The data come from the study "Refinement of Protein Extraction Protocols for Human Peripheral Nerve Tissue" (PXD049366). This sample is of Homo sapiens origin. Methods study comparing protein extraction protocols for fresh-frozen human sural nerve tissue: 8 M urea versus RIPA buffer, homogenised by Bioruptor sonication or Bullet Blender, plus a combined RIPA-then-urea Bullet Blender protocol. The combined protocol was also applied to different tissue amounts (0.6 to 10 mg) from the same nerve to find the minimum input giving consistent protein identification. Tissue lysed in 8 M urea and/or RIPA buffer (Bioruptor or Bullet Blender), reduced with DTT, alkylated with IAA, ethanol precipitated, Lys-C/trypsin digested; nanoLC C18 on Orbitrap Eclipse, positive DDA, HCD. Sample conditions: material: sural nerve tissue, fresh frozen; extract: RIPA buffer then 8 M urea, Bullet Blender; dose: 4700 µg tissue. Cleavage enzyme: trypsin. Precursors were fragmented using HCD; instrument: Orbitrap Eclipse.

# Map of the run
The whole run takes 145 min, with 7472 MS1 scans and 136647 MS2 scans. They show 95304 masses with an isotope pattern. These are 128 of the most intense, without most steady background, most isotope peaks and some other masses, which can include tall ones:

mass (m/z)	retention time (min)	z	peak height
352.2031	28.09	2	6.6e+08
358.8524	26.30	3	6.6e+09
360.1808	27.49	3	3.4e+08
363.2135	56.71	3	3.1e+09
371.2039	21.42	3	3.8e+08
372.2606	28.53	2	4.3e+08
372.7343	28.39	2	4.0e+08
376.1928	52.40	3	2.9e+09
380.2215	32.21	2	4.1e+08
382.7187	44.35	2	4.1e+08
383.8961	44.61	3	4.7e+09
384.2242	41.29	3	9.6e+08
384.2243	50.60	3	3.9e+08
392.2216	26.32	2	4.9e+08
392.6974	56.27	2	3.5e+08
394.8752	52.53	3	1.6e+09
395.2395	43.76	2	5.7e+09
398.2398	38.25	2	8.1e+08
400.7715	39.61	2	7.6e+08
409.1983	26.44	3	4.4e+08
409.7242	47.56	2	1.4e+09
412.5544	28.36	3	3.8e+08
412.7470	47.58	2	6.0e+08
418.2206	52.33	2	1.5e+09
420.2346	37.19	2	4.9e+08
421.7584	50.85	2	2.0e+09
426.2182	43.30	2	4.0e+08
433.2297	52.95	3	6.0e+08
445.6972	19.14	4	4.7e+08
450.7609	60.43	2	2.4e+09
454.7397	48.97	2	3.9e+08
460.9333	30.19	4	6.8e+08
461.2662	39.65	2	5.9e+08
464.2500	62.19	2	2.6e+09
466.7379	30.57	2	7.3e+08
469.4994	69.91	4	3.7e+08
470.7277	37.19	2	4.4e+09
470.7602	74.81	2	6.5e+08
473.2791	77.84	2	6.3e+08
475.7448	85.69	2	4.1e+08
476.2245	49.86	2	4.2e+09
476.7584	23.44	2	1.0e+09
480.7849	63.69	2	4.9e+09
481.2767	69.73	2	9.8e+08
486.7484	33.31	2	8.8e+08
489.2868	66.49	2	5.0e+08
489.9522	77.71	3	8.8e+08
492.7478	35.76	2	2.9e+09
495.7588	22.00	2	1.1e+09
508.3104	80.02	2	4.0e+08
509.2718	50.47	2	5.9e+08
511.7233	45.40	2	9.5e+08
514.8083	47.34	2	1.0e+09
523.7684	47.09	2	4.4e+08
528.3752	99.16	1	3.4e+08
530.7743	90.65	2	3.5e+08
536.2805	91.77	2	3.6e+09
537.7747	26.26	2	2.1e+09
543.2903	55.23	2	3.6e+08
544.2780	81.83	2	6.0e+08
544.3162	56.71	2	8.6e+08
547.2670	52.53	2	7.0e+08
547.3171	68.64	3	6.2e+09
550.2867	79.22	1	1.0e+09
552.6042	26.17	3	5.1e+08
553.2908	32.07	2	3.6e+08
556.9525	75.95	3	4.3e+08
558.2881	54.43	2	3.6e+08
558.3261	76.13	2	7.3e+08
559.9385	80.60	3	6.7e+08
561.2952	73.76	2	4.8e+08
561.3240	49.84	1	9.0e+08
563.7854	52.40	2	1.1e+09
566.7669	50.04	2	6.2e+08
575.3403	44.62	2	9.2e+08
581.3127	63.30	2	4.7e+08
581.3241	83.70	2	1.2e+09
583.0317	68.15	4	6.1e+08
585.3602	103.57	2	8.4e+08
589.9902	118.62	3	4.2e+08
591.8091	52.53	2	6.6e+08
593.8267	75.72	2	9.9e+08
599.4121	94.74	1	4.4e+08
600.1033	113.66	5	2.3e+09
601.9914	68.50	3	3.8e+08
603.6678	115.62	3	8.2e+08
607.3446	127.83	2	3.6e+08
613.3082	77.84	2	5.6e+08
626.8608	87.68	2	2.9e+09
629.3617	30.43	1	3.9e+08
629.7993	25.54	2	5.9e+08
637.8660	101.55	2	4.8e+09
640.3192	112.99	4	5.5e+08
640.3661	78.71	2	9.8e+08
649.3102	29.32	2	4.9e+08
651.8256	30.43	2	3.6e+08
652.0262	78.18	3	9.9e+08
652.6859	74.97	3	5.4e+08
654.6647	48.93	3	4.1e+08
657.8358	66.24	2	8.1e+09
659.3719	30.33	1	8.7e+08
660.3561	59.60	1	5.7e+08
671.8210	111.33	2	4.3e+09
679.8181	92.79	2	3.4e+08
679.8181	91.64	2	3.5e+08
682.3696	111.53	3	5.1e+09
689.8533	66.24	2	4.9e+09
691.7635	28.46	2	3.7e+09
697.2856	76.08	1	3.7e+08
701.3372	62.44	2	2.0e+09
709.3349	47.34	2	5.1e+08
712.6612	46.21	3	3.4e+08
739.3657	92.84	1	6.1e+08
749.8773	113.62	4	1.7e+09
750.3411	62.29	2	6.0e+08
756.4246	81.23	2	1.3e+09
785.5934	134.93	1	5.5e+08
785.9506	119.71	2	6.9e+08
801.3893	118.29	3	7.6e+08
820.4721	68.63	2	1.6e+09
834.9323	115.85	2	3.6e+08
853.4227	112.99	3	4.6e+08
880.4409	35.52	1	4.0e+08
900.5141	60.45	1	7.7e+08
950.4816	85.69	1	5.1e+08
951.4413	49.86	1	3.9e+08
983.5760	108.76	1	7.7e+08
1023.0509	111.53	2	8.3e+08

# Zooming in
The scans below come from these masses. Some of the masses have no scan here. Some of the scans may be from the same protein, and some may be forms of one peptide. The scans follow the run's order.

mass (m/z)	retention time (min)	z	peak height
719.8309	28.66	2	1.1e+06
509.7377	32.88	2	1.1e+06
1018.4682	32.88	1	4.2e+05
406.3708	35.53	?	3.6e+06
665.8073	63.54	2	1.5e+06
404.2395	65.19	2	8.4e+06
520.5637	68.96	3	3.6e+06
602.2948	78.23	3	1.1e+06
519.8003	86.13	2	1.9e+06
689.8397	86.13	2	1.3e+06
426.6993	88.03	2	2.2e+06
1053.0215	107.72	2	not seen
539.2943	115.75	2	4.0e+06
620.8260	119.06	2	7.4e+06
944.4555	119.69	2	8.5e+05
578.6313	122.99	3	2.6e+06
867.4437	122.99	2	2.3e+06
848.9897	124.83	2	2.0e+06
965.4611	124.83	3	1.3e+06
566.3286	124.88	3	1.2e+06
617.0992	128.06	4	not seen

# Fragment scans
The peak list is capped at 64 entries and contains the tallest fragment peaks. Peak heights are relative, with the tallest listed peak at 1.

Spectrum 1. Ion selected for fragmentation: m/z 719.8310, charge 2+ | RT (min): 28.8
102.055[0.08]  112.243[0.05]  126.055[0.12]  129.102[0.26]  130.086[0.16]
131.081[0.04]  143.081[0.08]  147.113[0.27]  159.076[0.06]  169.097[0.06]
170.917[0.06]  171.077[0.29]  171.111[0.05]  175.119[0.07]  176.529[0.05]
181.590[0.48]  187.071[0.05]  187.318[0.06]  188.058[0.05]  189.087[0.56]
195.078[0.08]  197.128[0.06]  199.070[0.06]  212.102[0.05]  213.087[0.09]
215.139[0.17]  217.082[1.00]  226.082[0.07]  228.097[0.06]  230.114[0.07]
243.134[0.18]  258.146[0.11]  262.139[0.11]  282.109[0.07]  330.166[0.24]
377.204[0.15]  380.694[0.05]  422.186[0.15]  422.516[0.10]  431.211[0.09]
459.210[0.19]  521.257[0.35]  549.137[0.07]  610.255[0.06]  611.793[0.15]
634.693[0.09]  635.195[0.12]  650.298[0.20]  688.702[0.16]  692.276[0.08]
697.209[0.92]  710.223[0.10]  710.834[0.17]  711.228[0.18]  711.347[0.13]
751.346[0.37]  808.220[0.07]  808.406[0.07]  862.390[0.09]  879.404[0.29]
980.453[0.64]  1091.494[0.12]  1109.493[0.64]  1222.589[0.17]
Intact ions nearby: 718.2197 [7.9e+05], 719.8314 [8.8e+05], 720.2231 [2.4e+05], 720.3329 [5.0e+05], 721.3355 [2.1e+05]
Peak labels: 147.113 -> y1 +K, 377.204 -> y3 +TE, 521.257 -> y5 +GS, 650.298 -> y6 +E, 751.346 -> y7 +T, 879.404 -> y8 +Q, 980.453 -> y9 +T, 1109.493 -> y10 +E, 1222.589 -> y11 +I, 611.793 -> y11²⁺, 217.082 -> b2 +SE, 330.166 -> b3 +I, 459.210 -> b4 +E, 129.102 -> y1-H2O, 130.086 -> y1-NH3, 258.146 -> y2-H2O, 1091.494 -> y10-H2O, 199.070 -> b2-H2O, 189.087 -> a2, 431.211 -> a4, 159.076 -> internal EG-CO, 187.071 -> internal EG, 212.102 -> internal TQ-H2O, 215.139 -> internal EI-CO, 230.114 -> internal TQ, 243.134 -> internal EI, 102.055 -> Imm-E
Sequence: SEIETQTEGSTEK (firm, 99%)
From: Optineurin (OPTN, Q96CV9)

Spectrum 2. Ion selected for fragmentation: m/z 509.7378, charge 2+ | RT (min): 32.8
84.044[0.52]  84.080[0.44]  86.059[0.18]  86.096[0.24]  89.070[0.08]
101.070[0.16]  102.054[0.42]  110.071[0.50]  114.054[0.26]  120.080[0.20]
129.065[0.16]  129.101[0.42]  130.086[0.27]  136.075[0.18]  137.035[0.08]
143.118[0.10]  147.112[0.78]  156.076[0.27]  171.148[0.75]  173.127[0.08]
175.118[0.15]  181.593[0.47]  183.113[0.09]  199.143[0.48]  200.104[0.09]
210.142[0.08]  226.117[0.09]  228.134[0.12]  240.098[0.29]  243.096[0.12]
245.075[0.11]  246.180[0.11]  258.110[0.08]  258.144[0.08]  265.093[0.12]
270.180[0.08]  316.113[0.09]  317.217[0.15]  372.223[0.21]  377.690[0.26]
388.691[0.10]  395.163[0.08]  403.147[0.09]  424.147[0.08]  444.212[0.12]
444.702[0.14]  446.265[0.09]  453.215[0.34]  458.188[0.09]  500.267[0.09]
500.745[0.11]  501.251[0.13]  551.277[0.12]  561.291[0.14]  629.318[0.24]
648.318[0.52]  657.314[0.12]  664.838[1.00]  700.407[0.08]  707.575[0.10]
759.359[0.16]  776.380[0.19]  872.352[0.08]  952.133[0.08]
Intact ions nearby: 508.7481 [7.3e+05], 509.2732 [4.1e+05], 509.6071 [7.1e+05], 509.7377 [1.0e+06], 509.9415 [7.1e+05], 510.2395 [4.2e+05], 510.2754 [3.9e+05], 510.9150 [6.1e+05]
Peak labels: 147.112 -> y1 +K, 246.180 -> y2 +V, 317.217 -> y3 +A, 446.265 -> y4 +E, 561.291 -> y5 +D, 648.318 -> y6 +S, 776.380 -> y7 +Q, 388.691 -> y7²⁺, 453.215 -> y8²⁺ +E, 114.054 -> b1 +[Acetyl]-A, 243.096 -> b2 +E, 458.188 -> b4 +QS, 872.352 -> b8, 129.101 -> y1-H2O, 130.086 -> y1-NH3, 759.359 -> y7-NH3, 444.212 -> y8-H2O²⁺, 444.702 -> y8-NH3²⁺, 86.059 -> a1, 316.113 -> internal DEA, 403.147 -> internal SDEA, 84.044 -> Imm-E-H2O, 84.080 -> Imm-K-NH3, 101.070 -> Imm-Q, 102.054 -> Imm-E
Sequence: [Acetyl]-AEQSDEAVK (firm, 99%)
From: Cytochrome b5 (CYB5A, P00167)

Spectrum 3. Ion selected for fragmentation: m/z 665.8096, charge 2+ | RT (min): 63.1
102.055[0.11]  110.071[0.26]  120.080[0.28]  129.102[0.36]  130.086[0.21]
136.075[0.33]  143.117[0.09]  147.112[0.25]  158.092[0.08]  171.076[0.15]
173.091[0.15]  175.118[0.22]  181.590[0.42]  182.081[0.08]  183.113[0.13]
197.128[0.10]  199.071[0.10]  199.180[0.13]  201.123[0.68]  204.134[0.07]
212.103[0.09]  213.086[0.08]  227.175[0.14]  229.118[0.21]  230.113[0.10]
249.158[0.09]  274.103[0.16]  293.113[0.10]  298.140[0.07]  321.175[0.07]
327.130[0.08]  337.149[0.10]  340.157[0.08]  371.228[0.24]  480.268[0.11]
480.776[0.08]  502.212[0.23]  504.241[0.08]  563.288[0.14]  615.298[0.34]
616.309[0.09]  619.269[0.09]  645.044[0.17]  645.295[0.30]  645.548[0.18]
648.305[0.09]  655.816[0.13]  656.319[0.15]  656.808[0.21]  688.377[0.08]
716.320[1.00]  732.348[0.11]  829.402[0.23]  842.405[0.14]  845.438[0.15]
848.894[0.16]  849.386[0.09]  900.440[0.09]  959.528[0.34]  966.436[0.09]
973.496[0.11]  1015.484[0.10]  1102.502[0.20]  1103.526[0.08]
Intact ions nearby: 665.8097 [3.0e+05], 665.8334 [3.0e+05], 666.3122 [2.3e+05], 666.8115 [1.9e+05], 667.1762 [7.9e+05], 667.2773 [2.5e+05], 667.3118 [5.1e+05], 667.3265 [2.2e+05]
Peak labels: 147.112 -> y1 +K, 504.241 -> y4 +NEN, 619.269 -> y5 +D, 716.320 -> y6 +P, 829.402 -> y7 +L, 900.440 -> y8 +A, 1102.502 -> y10 +SD, 229.118 -> b2 +DL, 502.212 -> b5 +SDA, 615.298 -> b6 +L, 129.102 -> y1-H2O, 130.086 -> y1-NH3, 298.140 -> b3-H2O, 201.123 -> a2, 656.808 -> precursor-H2O²⁺, 274.103 -> internal SDA, 327.130 -> internal PDN, 102.055 -> Imm-E
Sequence: DLSDALPDNENK (firm, 99%)
From: CD99 antigen (CD99, P14209)

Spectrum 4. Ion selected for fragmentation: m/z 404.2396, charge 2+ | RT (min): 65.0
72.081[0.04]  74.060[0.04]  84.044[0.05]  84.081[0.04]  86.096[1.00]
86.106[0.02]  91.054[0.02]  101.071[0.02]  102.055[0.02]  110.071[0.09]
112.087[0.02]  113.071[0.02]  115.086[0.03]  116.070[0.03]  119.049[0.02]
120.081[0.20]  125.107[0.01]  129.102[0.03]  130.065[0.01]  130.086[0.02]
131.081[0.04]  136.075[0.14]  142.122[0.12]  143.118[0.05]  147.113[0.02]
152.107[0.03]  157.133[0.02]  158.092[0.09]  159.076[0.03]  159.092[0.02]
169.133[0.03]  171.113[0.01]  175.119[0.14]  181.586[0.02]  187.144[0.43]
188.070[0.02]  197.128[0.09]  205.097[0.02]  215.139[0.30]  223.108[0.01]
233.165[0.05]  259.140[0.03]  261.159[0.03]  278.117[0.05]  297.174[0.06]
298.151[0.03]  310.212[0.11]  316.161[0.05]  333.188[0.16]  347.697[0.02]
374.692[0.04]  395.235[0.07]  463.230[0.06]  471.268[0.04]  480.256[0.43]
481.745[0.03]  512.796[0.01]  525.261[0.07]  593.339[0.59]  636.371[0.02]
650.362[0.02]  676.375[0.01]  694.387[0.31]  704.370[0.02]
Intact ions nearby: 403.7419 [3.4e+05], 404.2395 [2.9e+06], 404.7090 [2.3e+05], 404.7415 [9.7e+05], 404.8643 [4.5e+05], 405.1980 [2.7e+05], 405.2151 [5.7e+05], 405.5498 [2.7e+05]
Peak labels: 175.119 -> y1 +R, 333.188 -> y3 +GT, 480.256 -> y4 +F, 593.339 -> y5 +I, 297.174 -> y5²⁺, 694.387 -> y6 +T, 347.697 -> y6²⁺, 215.139 -> b2 +IT, 158.092 -> y1-NH3, 259.140 -> y2-NH3, 316.161 -> y3-NH3, 463.230 -> y4-NH3, 676.375 -> y6-H2O, 197.128 -> b2-H2O, 310.212 -> b3-H2O, 187.144 -> a2, 395.235 -> precursor-H2O²⁺, 131.081 -> internal GT-CO, 159.076 -> internal GT, 205.097 -> internal FG, 233.165 -> internal IF-CO, 261.159 -> internal IF, 74.060 -> Imm-T, 86.096 -> Imm-L/I, 112.087 -> Imm-R-NH3, 120.081 -> Imm-F
Sequence: ITIFGTR (firm, 99%)
From: Annexin A5 (ANXA5, P08758)

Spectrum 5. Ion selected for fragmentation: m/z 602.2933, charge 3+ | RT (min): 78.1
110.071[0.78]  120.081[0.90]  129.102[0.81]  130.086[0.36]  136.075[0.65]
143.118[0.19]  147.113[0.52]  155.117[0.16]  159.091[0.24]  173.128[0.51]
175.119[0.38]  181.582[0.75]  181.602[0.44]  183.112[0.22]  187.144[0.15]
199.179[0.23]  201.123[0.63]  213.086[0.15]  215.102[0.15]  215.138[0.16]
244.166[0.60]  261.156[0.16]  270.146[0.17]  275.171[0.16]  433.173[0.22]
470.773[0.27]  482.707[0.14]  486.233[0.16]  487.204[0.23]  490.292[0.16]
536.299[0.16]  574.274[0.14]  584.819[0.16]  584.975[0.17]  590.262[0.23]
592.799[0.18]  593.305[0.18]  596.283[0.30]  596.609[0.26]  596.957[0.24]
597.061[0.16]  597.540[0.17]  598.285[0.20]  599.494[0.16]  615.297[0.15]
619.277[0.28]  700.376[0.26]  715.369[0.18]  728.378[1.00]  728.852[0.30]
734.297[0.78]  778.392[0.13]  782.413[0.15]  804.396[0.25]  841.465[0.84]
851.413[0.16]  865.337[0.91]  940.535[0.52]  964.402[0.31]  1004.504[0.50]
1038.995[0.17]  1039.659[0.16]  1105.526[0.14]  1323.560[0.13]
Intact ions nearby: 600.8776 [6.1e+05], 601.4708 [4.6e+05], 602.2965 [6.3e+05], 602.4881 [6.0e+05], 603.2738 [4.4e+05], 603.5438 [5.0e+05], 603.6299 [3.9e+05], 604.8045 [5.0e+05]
Peak labels: 147.113 -> y1 +K, 261.156 -> y2 +N, 619.277 -> y5 +DQN[Deamidated], 734.297 -> y6 +D, 865.337 -> y7 +M, 433.173 -> y7²⁺, 964.402 -> y8 +V, 482.707 -> y8²⁺, 615.297 -> b5, 728.378 -> b6 +I, 841.465 -> b7 +L, 940.535 -> b8 +V, 470.773 -> b8²⁺, 536.299 -> b9²⁺ +M, 129.102 -> y1-H2O, 130.086 -> y1-NH3, 486.233 -> y4-H2O, 596.283 -> precursor-H2O³⁺, 596.609 -> precursor-NH3³⁺, 487.204 -> internal LEDE
Sequence: KLEDEILVMDDQN[Deamidated]NK (fair, 65%) / KLEDEILVMDDQ[Deamidated]NNK (speculative, 20%) / KLEDEILVMDDQNN[Deamidated]K (speculative, 10%)
The site of the modification is ambiguous.
From: Myosin-11 (MYH11, P35749)

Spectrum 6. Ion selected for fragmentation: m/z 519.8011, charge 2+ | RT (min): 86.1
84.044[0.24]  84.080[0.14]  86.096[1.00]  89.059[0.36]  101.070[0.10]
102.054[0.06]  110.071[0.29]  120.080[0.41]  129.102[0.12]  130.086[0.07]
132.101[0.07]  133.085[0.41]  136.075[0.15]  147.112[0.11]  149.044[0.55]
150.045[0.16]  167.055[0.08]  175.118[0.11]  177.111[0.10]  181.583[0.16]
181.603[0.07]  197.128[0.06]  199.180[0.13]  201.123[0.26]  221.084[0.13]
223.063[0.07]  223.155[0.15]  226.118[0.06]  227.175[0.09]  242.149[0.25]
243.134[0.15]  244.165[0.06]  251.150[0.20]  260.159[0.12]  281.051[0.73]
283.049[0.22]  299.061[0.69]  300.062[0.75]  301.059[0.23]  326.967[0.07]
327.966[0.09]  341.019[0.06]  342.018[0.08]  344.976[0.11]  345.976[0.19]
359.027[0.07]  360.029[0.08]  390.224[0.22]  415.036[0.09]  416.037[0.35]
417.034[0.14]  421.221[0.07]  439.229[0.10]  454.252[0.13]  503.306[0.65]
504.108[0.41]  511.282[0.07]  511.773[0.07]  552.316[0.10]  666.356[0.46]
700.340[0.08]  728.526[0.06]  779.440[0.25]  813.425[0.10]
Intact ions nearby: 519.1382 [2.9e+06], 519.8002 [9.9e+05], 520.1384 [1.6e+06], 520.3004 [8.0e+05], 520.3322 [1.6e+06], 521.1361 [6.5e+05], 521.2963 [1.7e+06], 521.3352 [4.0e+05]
Peak labels: 132.101 -> y1 +L, 260.159 -> y2 +Q, 251.150 -> b2 +HI, 439.229 -> b4 +ST, 552.316 -> b5 +L, 666.356 -> b6 +N, 779.440 -> b7 +I, 390.224 -> b7²⁺, 454.252 -> b8²⁺ +Q, 242.149 -> y2-H2O, 243.134 -> y2-NH3, 421.221 -> b4-H2O, 223.155 -> a2, 511.282 -> precursor-NH3²⁺, 84.044 -> Imm-Q-NH3, 86.096 -> Imm-L/I, 101.070 -> Imm-Q, 110.071 -> Imm-H
Sequence: HISTLNIQL (firm, 99%)
From: Myosin-11 (MYH11, P35749)

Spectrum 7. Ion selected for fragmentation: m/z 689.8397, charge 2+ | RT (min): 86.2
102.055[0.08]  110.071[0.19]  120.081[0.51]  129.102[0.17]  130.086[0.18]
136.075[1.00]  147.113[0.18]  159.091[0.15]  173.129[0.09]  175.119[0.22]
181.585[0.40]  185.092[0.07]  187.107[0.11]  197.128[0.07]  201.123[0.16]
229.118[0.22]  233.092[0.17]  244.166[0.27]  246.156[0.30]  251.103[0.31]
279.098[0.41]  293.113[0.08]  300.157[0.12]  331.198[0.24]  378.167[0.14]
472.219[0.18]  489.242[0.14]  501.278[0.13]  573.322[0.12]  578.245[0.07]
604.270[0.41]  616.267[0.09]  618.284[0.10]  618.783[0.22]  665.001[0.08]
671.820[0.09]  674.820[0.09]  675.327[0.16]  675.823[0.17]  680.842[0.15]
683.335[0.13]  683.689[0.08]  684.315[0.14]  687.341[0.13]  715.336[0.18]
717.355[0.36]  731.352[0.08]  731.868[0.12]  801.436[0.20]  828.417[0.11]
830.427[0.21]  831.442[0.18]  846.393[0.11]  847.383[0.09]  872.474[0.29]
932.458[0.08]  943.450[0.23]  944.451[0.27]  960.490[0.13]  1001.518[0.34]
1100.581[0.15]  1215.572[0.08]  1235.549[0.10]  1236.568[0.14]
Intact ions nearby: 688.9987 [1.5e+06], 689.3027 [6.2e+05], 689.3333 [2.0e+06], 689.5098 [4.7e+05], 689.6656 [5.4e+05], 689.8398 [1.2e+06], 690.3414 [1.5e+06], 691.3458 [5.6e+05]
Peak labels: 147.113 -> y1 +K, 244.166 -> y2 +P, 331.198 -> y3 +S, 573.322 -> y5 +LE, 801.436 -> y7 +LD, 872.474 -> y8 +A, 1001.518 -> y9 +E, 1100.581 -> y10 +V, 279.098 -> b2 +YD, 378.167 -> b3 +V, 578.245 -> b5 +EA, 129.102 -> y1-H2O, 130.086 -> y1-NH3, 251.103 -> a2, 680.842 -> precursor-H2O²⁺, 300.157 -> internal VEA, 102.055 -> Imm-E, 136.075 -> Imm-Y
Sequence: YDVEALDLESPK (firm, 99%)
From: Histidine-rich glycoprotein (HRG, P04196)

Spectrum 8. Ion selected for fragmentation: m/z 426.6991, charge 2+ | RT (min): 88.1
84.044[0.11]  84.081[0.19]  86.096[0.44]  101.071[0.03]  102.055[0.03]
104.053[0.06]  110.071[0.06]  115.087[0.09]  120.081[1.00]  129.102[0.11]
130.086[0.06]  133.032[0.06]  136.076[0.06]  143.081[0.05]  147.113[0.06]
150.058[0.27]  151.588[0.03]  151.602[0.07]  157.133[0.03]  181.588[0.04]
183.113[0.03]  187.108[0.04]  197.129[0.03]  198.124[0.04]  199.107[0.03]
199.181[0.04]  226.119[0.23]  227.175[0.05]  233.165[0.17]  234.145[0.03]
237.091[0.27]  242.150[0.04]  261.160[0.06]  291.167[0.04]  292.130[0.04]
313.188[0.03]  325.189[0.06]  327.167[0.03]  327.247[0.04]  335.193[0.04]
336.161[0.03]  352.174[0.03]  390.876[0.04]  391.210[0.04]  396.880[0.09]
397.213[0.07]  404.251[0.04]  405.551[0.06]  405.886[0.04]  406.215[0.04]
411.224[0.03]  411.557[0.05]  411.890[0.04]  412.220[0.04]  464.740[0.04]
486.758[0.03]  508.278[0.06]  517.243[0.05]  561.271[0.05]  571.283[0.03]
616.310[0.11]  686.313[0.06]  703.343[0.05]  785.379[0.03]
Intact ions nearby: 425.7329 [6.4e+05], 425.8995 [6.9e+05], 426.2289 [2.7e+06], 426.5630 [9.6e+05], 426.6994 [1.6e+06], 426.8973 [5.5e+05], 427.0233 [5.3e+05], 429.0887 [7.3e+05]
Peak labels: 150.058 -> y1 +M, 237.091 -> y2 +S, 336.161 -> y3 +V, 561.271 -> y5 +PQ, 292.130 -> b3 +SGF, 517.243 -> b5 +PQ, 616.310 -> b6 +V, 703.343 -> b7 +S, 686.313 -> b7-NH3, 325.189 -> internal PQV, 412.220 -> internal PQVS, 84.044 -> Imm-Q-NH3, 101.071 -> Imm-Q, 104.053 -> Imm-M, 120.081 -> Imm-F
Sequence: SGFPQVSM (good, 90%)
From: Histidine-rich glycoprotein (HRG, P04196)

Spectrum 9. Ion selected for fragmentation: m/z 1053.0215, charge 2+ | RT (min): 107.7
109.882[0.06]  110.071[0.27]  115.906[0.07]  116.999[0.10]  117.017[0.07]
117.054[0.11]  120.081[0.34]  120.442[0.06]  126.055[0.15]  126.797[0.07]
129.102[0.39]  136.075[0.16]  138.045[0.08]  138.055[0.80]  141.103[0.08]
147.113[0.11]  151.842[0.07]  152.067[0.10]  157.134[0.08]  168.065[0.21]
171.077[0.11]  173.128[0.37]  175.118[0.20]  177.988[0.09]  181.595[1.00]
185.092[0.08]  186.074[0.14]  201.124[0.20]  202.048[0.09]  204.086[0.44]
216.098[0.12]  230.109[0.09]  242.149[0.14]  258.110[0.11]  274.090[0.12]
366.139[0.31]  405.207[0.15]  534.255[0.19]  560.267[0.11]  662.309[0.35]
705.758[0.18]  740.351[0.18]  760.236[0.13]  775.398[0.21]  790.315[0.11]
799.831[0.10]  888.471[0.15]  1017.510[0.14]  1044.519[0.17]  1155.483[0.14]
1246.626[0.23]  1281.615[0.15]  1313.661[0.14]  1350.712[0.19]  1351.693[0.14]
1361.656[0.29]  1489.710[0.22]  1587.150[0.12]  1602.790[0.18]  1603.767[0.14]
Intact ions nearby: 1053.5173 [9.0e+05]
Peak labels: 175.118 -> y1 +R, 405.207 -> y3 +ET, 534.255 -> y4 +E, 662.309 -> y5 +Q, 775.398 -> y6 +L, 888.471 -> y7 +L, 1017.510 -> y8 +E, 1246.626 -> y10 +TQ, 1361.656 -> y11 +D, 1489.710 -> y12 +Q, 1602.790 -> y13 +L, 201.124 -> b2 +SL, 173.128 -> a2, 1044.519 -> precursor-NH3²⁺
Sequence: SLSSQLQDTQELLQEETR (firm, 99%)
From: Myosin-11 (MYH11, P35749)

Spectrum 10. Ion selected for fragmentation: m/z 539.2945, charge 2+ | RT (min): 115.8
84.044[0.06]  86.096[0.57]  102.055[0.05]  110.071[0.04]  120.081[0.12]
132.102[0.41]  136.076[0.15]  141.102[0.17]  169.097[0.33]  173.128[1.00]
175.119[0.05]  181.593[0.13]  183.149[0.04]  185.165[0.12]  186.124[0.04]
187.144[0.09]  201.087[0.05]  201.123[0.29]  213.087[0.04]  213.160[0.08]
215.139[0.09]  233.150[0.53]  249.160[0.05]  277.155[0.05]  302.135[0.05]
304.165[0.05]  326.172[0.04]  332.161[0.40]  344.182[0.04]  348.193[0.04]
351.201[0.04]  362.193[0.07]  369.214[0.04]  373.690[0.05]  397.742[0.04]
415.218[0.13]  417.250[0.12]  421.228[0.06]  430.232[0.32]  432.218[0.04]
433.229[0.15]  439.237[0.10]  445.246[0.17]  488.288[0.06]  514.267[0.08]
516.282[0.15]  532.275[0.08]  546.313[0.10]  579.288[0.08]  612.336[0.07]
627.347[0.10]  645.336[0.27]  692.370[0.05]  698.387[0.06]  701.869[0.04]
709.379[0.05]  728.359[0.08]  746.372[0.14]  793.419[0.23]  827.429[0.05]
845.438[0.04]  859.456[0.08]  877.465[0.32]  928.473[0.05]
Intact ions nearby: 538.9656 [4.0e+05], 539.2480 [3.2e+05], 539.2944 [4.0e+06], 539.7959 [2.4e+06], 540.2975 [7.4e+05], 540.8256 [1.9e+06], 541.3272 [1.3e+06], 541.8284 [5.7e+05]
Peak labels: 132.102 -> y1 +L, 233.150 -> y2 +T, 362.193 -> y3 +E, 433.229 -> y4 +A, 546.313 -> y5 +L, 709.379 -> y6 +Y, 877.465 -> y8 +PA, 201.123 -> b2 +SI, 369.214 -> b4 +PA, 532.275 -> b5 +Y, 845.438 -> b8 +LAE, 215.139 -> y2-H2O, 344.182 -> y3-H2O, 415.218 -> y4-H2O, 859.456 -> y8-H2O, 351.201 -> b4-H2O, 514.267 -> b5-H2O, 627.347 -> b6-H2O, 698.387 -> b7-H2O, 827.429 -> b8-H2O, 928.473 -> b9-H2O, 173.128 -> a2, 141.102 -> internal PA-CO, 169.097 -> internal PA, 201.087 -> internal AE, 249.160 -> internal YL-CO, 277.155 -> internal YL, 302.135 -> internal AET, 332.161 -> internal PAY, 348.193 -> internal AYL, 445.246 -> internal IPAY, 516.282 -> internal PAYLA, 84.044 -> Imm-E-H2O, 86.096 -> Imm-L/I, 102.055 -> Imm-E, 136.076 -> Imm-Y
Sequence: SIPAYLAETL (firm, 99%)
From: Annexin A5 (ANXA5, P08758)

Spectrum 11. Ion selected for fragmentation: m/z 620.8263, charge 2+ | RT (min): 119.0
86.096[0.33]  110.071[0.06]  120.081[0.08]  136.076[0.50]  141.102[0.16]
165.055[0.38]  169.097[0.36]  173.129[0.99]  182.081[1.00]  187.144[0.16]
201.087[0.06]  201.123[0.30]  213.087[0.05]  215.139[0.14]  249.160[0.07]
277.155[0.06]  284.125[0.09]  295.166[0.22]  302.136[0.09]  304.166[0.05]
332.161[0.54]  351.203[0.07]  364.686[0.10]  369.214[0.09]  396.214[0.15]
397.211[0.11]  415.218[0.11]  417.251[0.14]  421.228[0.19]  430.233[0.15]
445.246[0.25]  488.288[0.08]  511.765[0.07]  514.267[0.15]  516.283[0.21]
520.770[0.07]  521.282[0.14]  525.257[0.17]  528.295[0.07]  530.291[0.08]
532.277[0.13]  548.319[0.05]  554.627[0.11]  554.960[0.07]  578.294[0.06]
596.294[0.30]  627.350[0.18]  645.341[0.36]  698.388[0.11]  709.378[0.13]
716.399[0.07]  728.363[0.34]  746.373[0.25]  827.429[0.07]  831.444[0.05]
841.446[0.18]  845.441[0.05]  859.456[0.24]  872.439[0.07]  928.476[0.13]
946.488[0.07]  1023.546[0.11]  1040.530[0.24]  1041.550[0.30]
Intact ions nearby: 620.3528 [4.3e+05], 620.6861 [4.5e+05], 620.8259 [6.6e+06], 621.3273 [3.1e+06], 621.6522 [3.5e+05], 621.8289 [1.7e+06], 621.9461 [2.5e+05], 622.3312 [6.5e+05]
Compared with scan 10, this peptide measures about 163.06 Da heavier. Shared peaks include that scan's b2, b4, b5 and b8. Moved by the same mass: that scan's y1 to 295.166 (y2 here), y2 to 396.214 (y3 here), y3 to 525.257 (y4 here), y4 to 596.294 (y5 here), y5 to 709.378 (y6 here).
Peak labels: 182.081 -> y1 +Y, 295.166 -> y2 +L, 396.214 -> y3 +T, 525.257 -> y4 +E, 596.294 -> y5 +A, 709.378 -> y6 +L, 872.439 -> y7 +Y, 1040.530 -> y9 +PA, 201.123 -> b2 +SI, 369.214 -> b4 +PA, 532.277 -> b5 +Y, 716.399 -> b7 +LA, 845.441 -> b8 +E, 946.488 -> b9 +T, 277.155 -> y2-H2O, 351.203 -> b4-H2O, 514.267 -> b5-H2O, 627.350 -> b6-H2O, 698.388 -> b7-H2O, 827.429 -> b8-H2O, 928.476 -> b9-H2O, 173.129 -> a2, 141.102 -> internal PA-CO, 169.097 -> internal PA, 187.144 -> internal TL-CO, 201.087 -> internal AE, 215.139 -> internal TL, 284.125 -> internal AET-H2O, 302.136 -> internal AET, 332.161 -> internal PAY, 415.218 -> internal LAET, 445.246 -> internal IPAY, 516.283 -> internal PAYLA, 86.096 -> Imm-L/I, 136.076 -> Imm-Y
Sequence: SIPAYLAETLY (firm, 99%)
From: Annexin A5 (ANXA5, P08758)

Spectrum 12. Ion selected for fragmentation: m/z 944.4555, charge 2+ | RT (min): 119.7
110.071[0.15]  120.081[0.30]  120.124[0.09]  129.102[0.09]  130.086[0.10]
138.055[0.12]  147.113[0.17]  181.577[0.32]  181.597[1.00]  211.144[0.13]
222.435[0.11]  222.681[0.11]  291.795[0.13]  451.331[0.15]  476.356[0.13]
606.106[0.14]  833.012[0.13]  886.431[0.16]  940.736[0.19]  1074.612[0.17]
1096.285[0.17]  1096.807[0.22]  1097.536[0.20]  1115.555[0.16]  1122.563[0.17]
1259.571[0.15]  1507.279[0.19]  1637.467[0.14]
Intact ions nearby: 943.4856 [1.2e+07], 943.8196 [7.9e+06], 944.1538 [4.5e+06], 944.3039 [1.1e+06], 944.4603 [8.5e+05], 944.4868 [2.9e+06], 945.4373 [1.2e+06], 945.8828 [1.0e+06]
Peak labels: no ion series assigned
Sequence: no confident match

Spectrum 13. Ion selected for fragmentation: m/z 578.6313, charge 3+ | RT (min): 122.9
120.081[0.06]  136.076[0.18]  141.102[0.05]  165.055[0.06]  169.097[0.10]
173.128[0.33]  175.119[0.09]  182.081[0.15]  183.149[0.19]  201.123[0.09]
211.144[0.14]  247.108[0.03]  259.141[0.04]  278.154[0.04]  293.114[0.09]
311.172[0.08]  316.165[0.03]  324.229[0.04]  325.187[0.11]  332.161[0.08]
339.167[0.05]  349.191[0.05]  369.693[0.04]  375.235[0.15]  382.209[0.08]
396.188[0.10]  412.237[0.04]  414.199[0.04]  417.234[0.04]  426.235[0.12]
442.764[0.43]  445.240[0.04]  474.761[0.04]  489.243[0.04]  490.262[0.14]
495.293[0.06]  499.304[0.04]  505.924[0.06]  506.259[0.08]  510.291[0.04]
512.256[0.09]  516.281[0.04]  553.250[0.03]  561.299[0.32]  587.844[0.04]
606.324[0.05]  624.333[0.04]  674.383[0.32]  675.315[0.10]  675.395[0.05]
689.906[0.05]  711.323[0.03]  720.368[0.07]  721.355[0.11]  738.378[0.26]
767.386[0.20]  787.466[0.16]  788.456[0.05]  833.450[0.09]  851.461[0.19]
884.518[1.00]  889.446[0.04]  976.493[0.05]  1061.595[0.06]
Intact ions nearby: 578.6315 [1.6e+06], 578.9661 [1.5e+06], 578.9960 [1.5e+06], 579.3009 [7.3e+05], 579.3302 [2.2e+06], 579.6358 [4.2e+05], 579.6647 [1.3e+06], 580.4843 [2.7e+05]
Against scan 11, the neutral mass is about 493.23 Da heavier. The peaks in common include scan 11's b2. Moved by the same mass: scan 11's y1 to 675.315 (y5 here), y3 to 889.446 (y7 here).
Peak labels: 278.154 -> y2 +MK, 349.191 -> y3 +A, 512.256 -> y4 +Y, 675.315 -> y5 +Y, 889.446 -> y7 +TL, 767.386 -> y13²⁺, 201.123 -> b2 +SI, 332.161 -> y3-NH3, 173.128 -> a2, 136.076 -> Imm-Y
Sequence: SIPAYLAETLYYAMK (good, 90%)
From: Annexin A5 (ANXA5, P08758)
Apparently also in the isolation window: EGGLGPLNIPLLADVTR/3 at m/z 579.00, with 175.119 -> y1, 375.235 -> y3, 414.199 -> b5, 490.262 -> y4, 561.299 -> y5, 624.333 -> b7, 674.383 -> y6, 738.378 -> b8, 787.466 -> y7, 851.461 -> b9, 884.518 -> y8, 1061.595 -> b11

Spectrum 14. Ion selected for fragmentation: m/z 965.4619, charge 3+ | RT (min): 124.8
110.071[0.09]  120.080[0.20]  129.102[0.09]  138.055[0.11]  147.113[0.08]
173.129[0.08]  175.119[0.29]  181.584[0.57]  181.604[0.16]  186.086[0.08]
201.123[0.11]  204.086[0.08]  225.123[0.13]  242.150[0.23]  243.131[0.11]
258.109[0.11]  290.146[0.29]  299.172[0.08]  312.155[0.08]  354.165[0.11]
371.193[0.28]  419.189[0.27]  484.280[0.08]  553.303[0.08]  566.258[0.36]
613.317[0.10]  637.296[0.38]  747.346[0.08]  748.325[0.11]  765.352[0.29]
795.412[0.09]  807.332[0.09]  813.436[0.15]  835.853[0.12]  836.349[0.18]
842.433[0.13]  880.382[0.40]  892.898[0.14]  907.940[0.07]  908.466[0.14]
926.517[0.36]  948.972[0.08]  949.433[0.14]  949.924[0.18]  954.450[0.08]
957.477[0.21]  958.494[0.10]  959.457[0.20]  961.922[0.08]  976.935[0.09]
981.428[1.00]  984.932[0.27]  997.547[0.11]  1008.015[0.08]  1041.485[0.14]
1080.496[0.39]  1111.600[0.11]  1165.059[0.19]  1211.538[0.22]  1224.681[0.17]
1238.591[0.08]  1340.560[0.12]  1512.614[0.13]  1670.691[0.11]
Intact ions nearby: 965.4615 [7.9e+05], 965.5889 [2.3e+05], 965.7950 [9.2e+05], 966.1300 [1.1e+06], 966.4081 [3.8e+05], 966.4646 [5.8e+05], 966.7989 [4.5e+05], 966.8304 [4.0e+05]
Peak labels: 175.119 -> y1 +R, 290.146 -> y2 +D, 419.189 -> y3 +E, 566.258 -> y4 +F, 637.296 -> y5 +A, 765.352 -> y6 +Q, 880.382 -> y7 +D, 981.428 -> y8 +T, 1080.496 -> y9 +V, 1211.538 -> y10 +M, 1512.614 -> y13 +GDE, 807.332 -> y14²⁺ +T, 1670.691 -> y15 +G, 835.853 -> y15²⁺, 984.932 -> y18²⁺ +ANL, 1041.485 -> y19²⁺ +I, 242.150 -> b2 +LQ, 371.193 -> b3 +E, 484.280 -> b4 +L, 613.317 -> b5 +E, 813.436 -> b7 +SL, 926.517 -> b8 +I, 997.547 -> b9 +A, 1111.600 -> b10 +N, 1224.681 -> b11 +L, 747.346 -> y6-H2O, 748.325 -> y6-NH3, 225.123 -> b2-NH3, 354.165 -> b3-NH3, 959.457 -> precursor-H2O³⁺, 173.129 -> internal SL-CO, 186.086 -> internal AN, 201.123 -> internal SL, 258.109 -> internal QE, 299.172 -> internal IAN, 120.080 -> Imm-F, 836.349 -> y15²⁺+i
Sequence: LQELESLIANLGTGDEMVTDQAFEDR (firm, 99%)
From: Laminin subunit gamma-1 (LAMC1, P11047)

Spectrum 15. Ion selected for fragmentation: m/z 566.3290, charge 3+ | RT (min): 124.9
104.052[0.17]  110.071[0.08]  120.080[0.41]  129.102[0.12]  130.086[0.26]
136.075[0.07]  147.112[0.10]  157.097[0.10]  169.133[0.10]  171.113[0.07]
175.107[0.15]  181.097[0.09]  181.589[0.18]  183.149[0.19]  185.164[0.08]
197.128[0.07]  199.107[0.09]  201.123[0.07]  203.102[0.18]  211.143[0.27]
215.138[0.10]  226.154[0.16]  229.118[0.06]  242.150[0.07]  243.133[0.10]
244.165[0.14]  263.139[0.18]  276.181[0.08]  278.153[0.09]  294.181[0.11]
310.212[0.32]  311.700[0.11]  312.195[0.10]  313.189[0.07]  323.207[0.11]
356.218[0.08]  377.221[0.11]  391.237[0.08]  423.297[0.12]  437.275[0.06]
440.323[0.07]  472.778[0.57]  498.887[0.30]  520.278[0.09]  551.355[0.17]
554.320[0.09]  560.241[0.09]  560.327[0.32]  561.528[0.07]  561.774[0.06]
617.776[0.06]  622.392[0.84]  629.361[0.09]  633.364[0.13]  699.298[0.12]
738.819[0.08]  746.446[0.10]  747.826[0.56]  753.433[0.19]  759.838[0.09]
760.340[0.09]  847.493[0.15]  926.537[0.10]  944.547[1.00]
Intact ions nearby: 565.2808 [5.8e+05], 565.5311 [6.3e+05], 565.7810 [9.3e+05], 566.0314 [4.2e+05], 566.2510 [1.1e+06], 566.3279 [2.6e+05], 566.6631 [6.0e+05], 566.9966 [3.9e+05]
Peak labels: 147.112 -> y1 +K, 278.153 -> y2 +M, 391.237 -> y3 +L, 520.278 -> y4 +E, 633.364 -> y5 +I, 746.446 -> y6 +L, 847.493 -> y7 +T, 944.547 -> y8 +P, 472.778 -> y8²⁺, 211.143 -> b2 +PL, 310.212 -> b3 +V, 423.297 -> b4 +I, 551.355 -> b5 +Q, 622.392 -> b6 +A, 753.433 -> b7 +M, 129.102 -> y1-H2O, 130.086 -> y1-NH3, 926.537 -> y8-H2O, 183.149 -> a2, 560.327 -> precursor-H2O³⁺, 171.113 -> internal PT-CO, 181.097 -> internal PT-H2O, 197.128 -> internal TL-H2O, 199.107 -> internal PT, 215.138 -> internal TL, 242.150 -> internal IQ, 243.133 -> internal IE, 313.189 -> internal IQA, 356.218 -> internal LIE, 554.320 -> internal PTLIE, 104.052 -> Imm-M
Sequence: PLVIQAMPTLIELMK (firm, 99%)
From: Importin subunit beta-1 (KPNB1, Q14974)

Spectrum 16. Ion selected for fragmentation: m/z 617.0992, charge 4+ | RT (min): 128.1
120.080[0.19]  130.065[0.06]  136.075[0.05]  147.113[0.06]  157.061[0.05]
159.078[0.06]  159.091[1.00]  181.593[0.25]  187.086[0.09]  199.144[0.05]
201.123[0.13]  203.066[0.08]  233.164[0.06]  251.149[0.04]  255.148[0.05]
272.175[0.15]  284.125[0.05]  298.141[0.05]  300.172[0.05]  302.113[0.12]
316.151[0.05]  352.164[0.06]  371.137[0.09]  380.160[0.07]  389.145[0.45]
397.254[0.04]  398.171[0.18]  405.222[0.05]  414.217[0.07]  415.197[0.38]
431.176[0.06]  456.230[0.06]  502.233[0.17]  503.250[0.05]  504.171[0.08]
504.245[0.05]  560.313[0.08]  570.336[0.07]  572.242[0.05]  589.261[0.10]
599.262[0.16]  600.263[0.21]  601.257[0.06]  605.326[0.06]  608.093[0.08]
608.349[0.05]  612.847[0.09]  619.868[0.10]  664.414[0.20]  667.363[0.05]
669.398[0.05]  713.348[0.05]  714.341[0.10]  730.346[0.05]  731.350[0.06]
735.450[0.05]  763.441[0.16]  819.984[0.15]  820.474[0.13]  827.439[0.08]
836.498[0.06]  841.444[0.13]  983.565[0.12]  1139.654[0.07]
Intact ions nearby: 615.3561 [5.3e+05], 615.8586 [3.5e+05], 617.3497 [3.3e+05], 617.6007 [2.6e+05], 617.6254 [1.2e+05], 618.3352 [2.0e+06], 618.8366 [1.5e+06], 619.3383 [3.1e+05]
Peak labels: 147.113 -> y1 +K, 397.254 -> y3 +HL, 664.414 -> y6 +PGL, 735.450 -> y7 +A, 836.498 -> y8 +T, 983.565 -> y9 +F, 1139.654 -> y11 +GV, 570.336 -> y11²⁺, 619.868 -> y12²⁺ +V, 669.398 -> y13²⁺ +V, 763.441 -> y15²⁺ +ST, 819.984 -> y16²⁺ +L, 601.257 -> b6, 714.341 -> b7 +L, 159.078 -> a2, 612.847 -> precursor-NH3⁴⁺, 405.222 -> internal PGLH, 120.080 -> Imm-F
Sequence: ADSQAQLLLSTVVGVFTAPGLHLK (firm, 99%)
From: Angiotensinogen (AGT, P01019)

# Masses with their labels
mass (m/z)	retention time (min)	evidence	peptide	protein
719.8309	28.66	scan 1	SEIETQTEGSTEK	OPTN
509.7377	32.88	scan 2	[Acetyl]-AEQSDEAVK	CYB5A
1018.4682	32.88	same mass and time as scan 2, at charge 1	[Acetyl]-AEQSDEAVK	CYB5A
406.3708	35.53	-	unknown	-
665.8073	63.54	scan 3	DLSDALPDNENK	CD99
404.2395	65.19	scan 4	ITIFGTR	ANXA5
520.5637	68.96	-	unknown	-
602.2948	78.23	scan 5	KLEDEILVMDDQN[Deamidated]NK (site uncertain)	MYH11
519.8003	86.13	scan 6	HISTLNIQL	MYH11
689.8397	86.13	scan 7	YDVEALDLESPK	HRG
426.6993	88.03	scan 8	SGFPQVSM	HRG
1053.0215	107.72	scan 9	SLSSQLQDTQELLQEETR	MYH11
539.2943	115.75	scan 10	SIPAYLAETL	ANXA5
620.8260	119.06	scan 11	SIPAYLAETLY	ANXA5
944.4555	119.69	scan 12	unknown	-
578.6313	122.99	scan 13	SIPAYLAETLYYAMK	ANXA5
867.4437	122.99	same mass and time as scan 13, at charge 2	SIPAYLAETLYYAMK	ANXA5
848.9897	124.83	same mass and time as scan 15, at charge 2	PLVIQAMPTLIELMK	KPNB1
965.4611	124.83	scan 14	LQELESLIANLGTGDEMVTDQAFEDR	LAMC1
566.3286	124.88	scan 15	PLVIQAMPTLIELMK	KPNB1
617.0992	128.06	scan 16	ADSQAQLLLSTVVGVFTAPGLHLK	AGT

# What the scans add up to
- Scans 4, 10, 11 and 13: 4 peptides of Annexin A5 (ANXA5, P08758). These scans cover residues 195-201 and 246-260 of its 320 residues.
- Scans 5, 6 and 9: 3 peptides of Myosin-11 (MYH11, P35749). These scans cover residues 982-996, 1312-1329 and 1365-1373 of its 1972 residues.
- Scans 7 and 8: 2 peptides of Histidine-rich glycoprotein (HRG, P04196). These scans cover residues 224-235 and 510-517 of its 525 residues.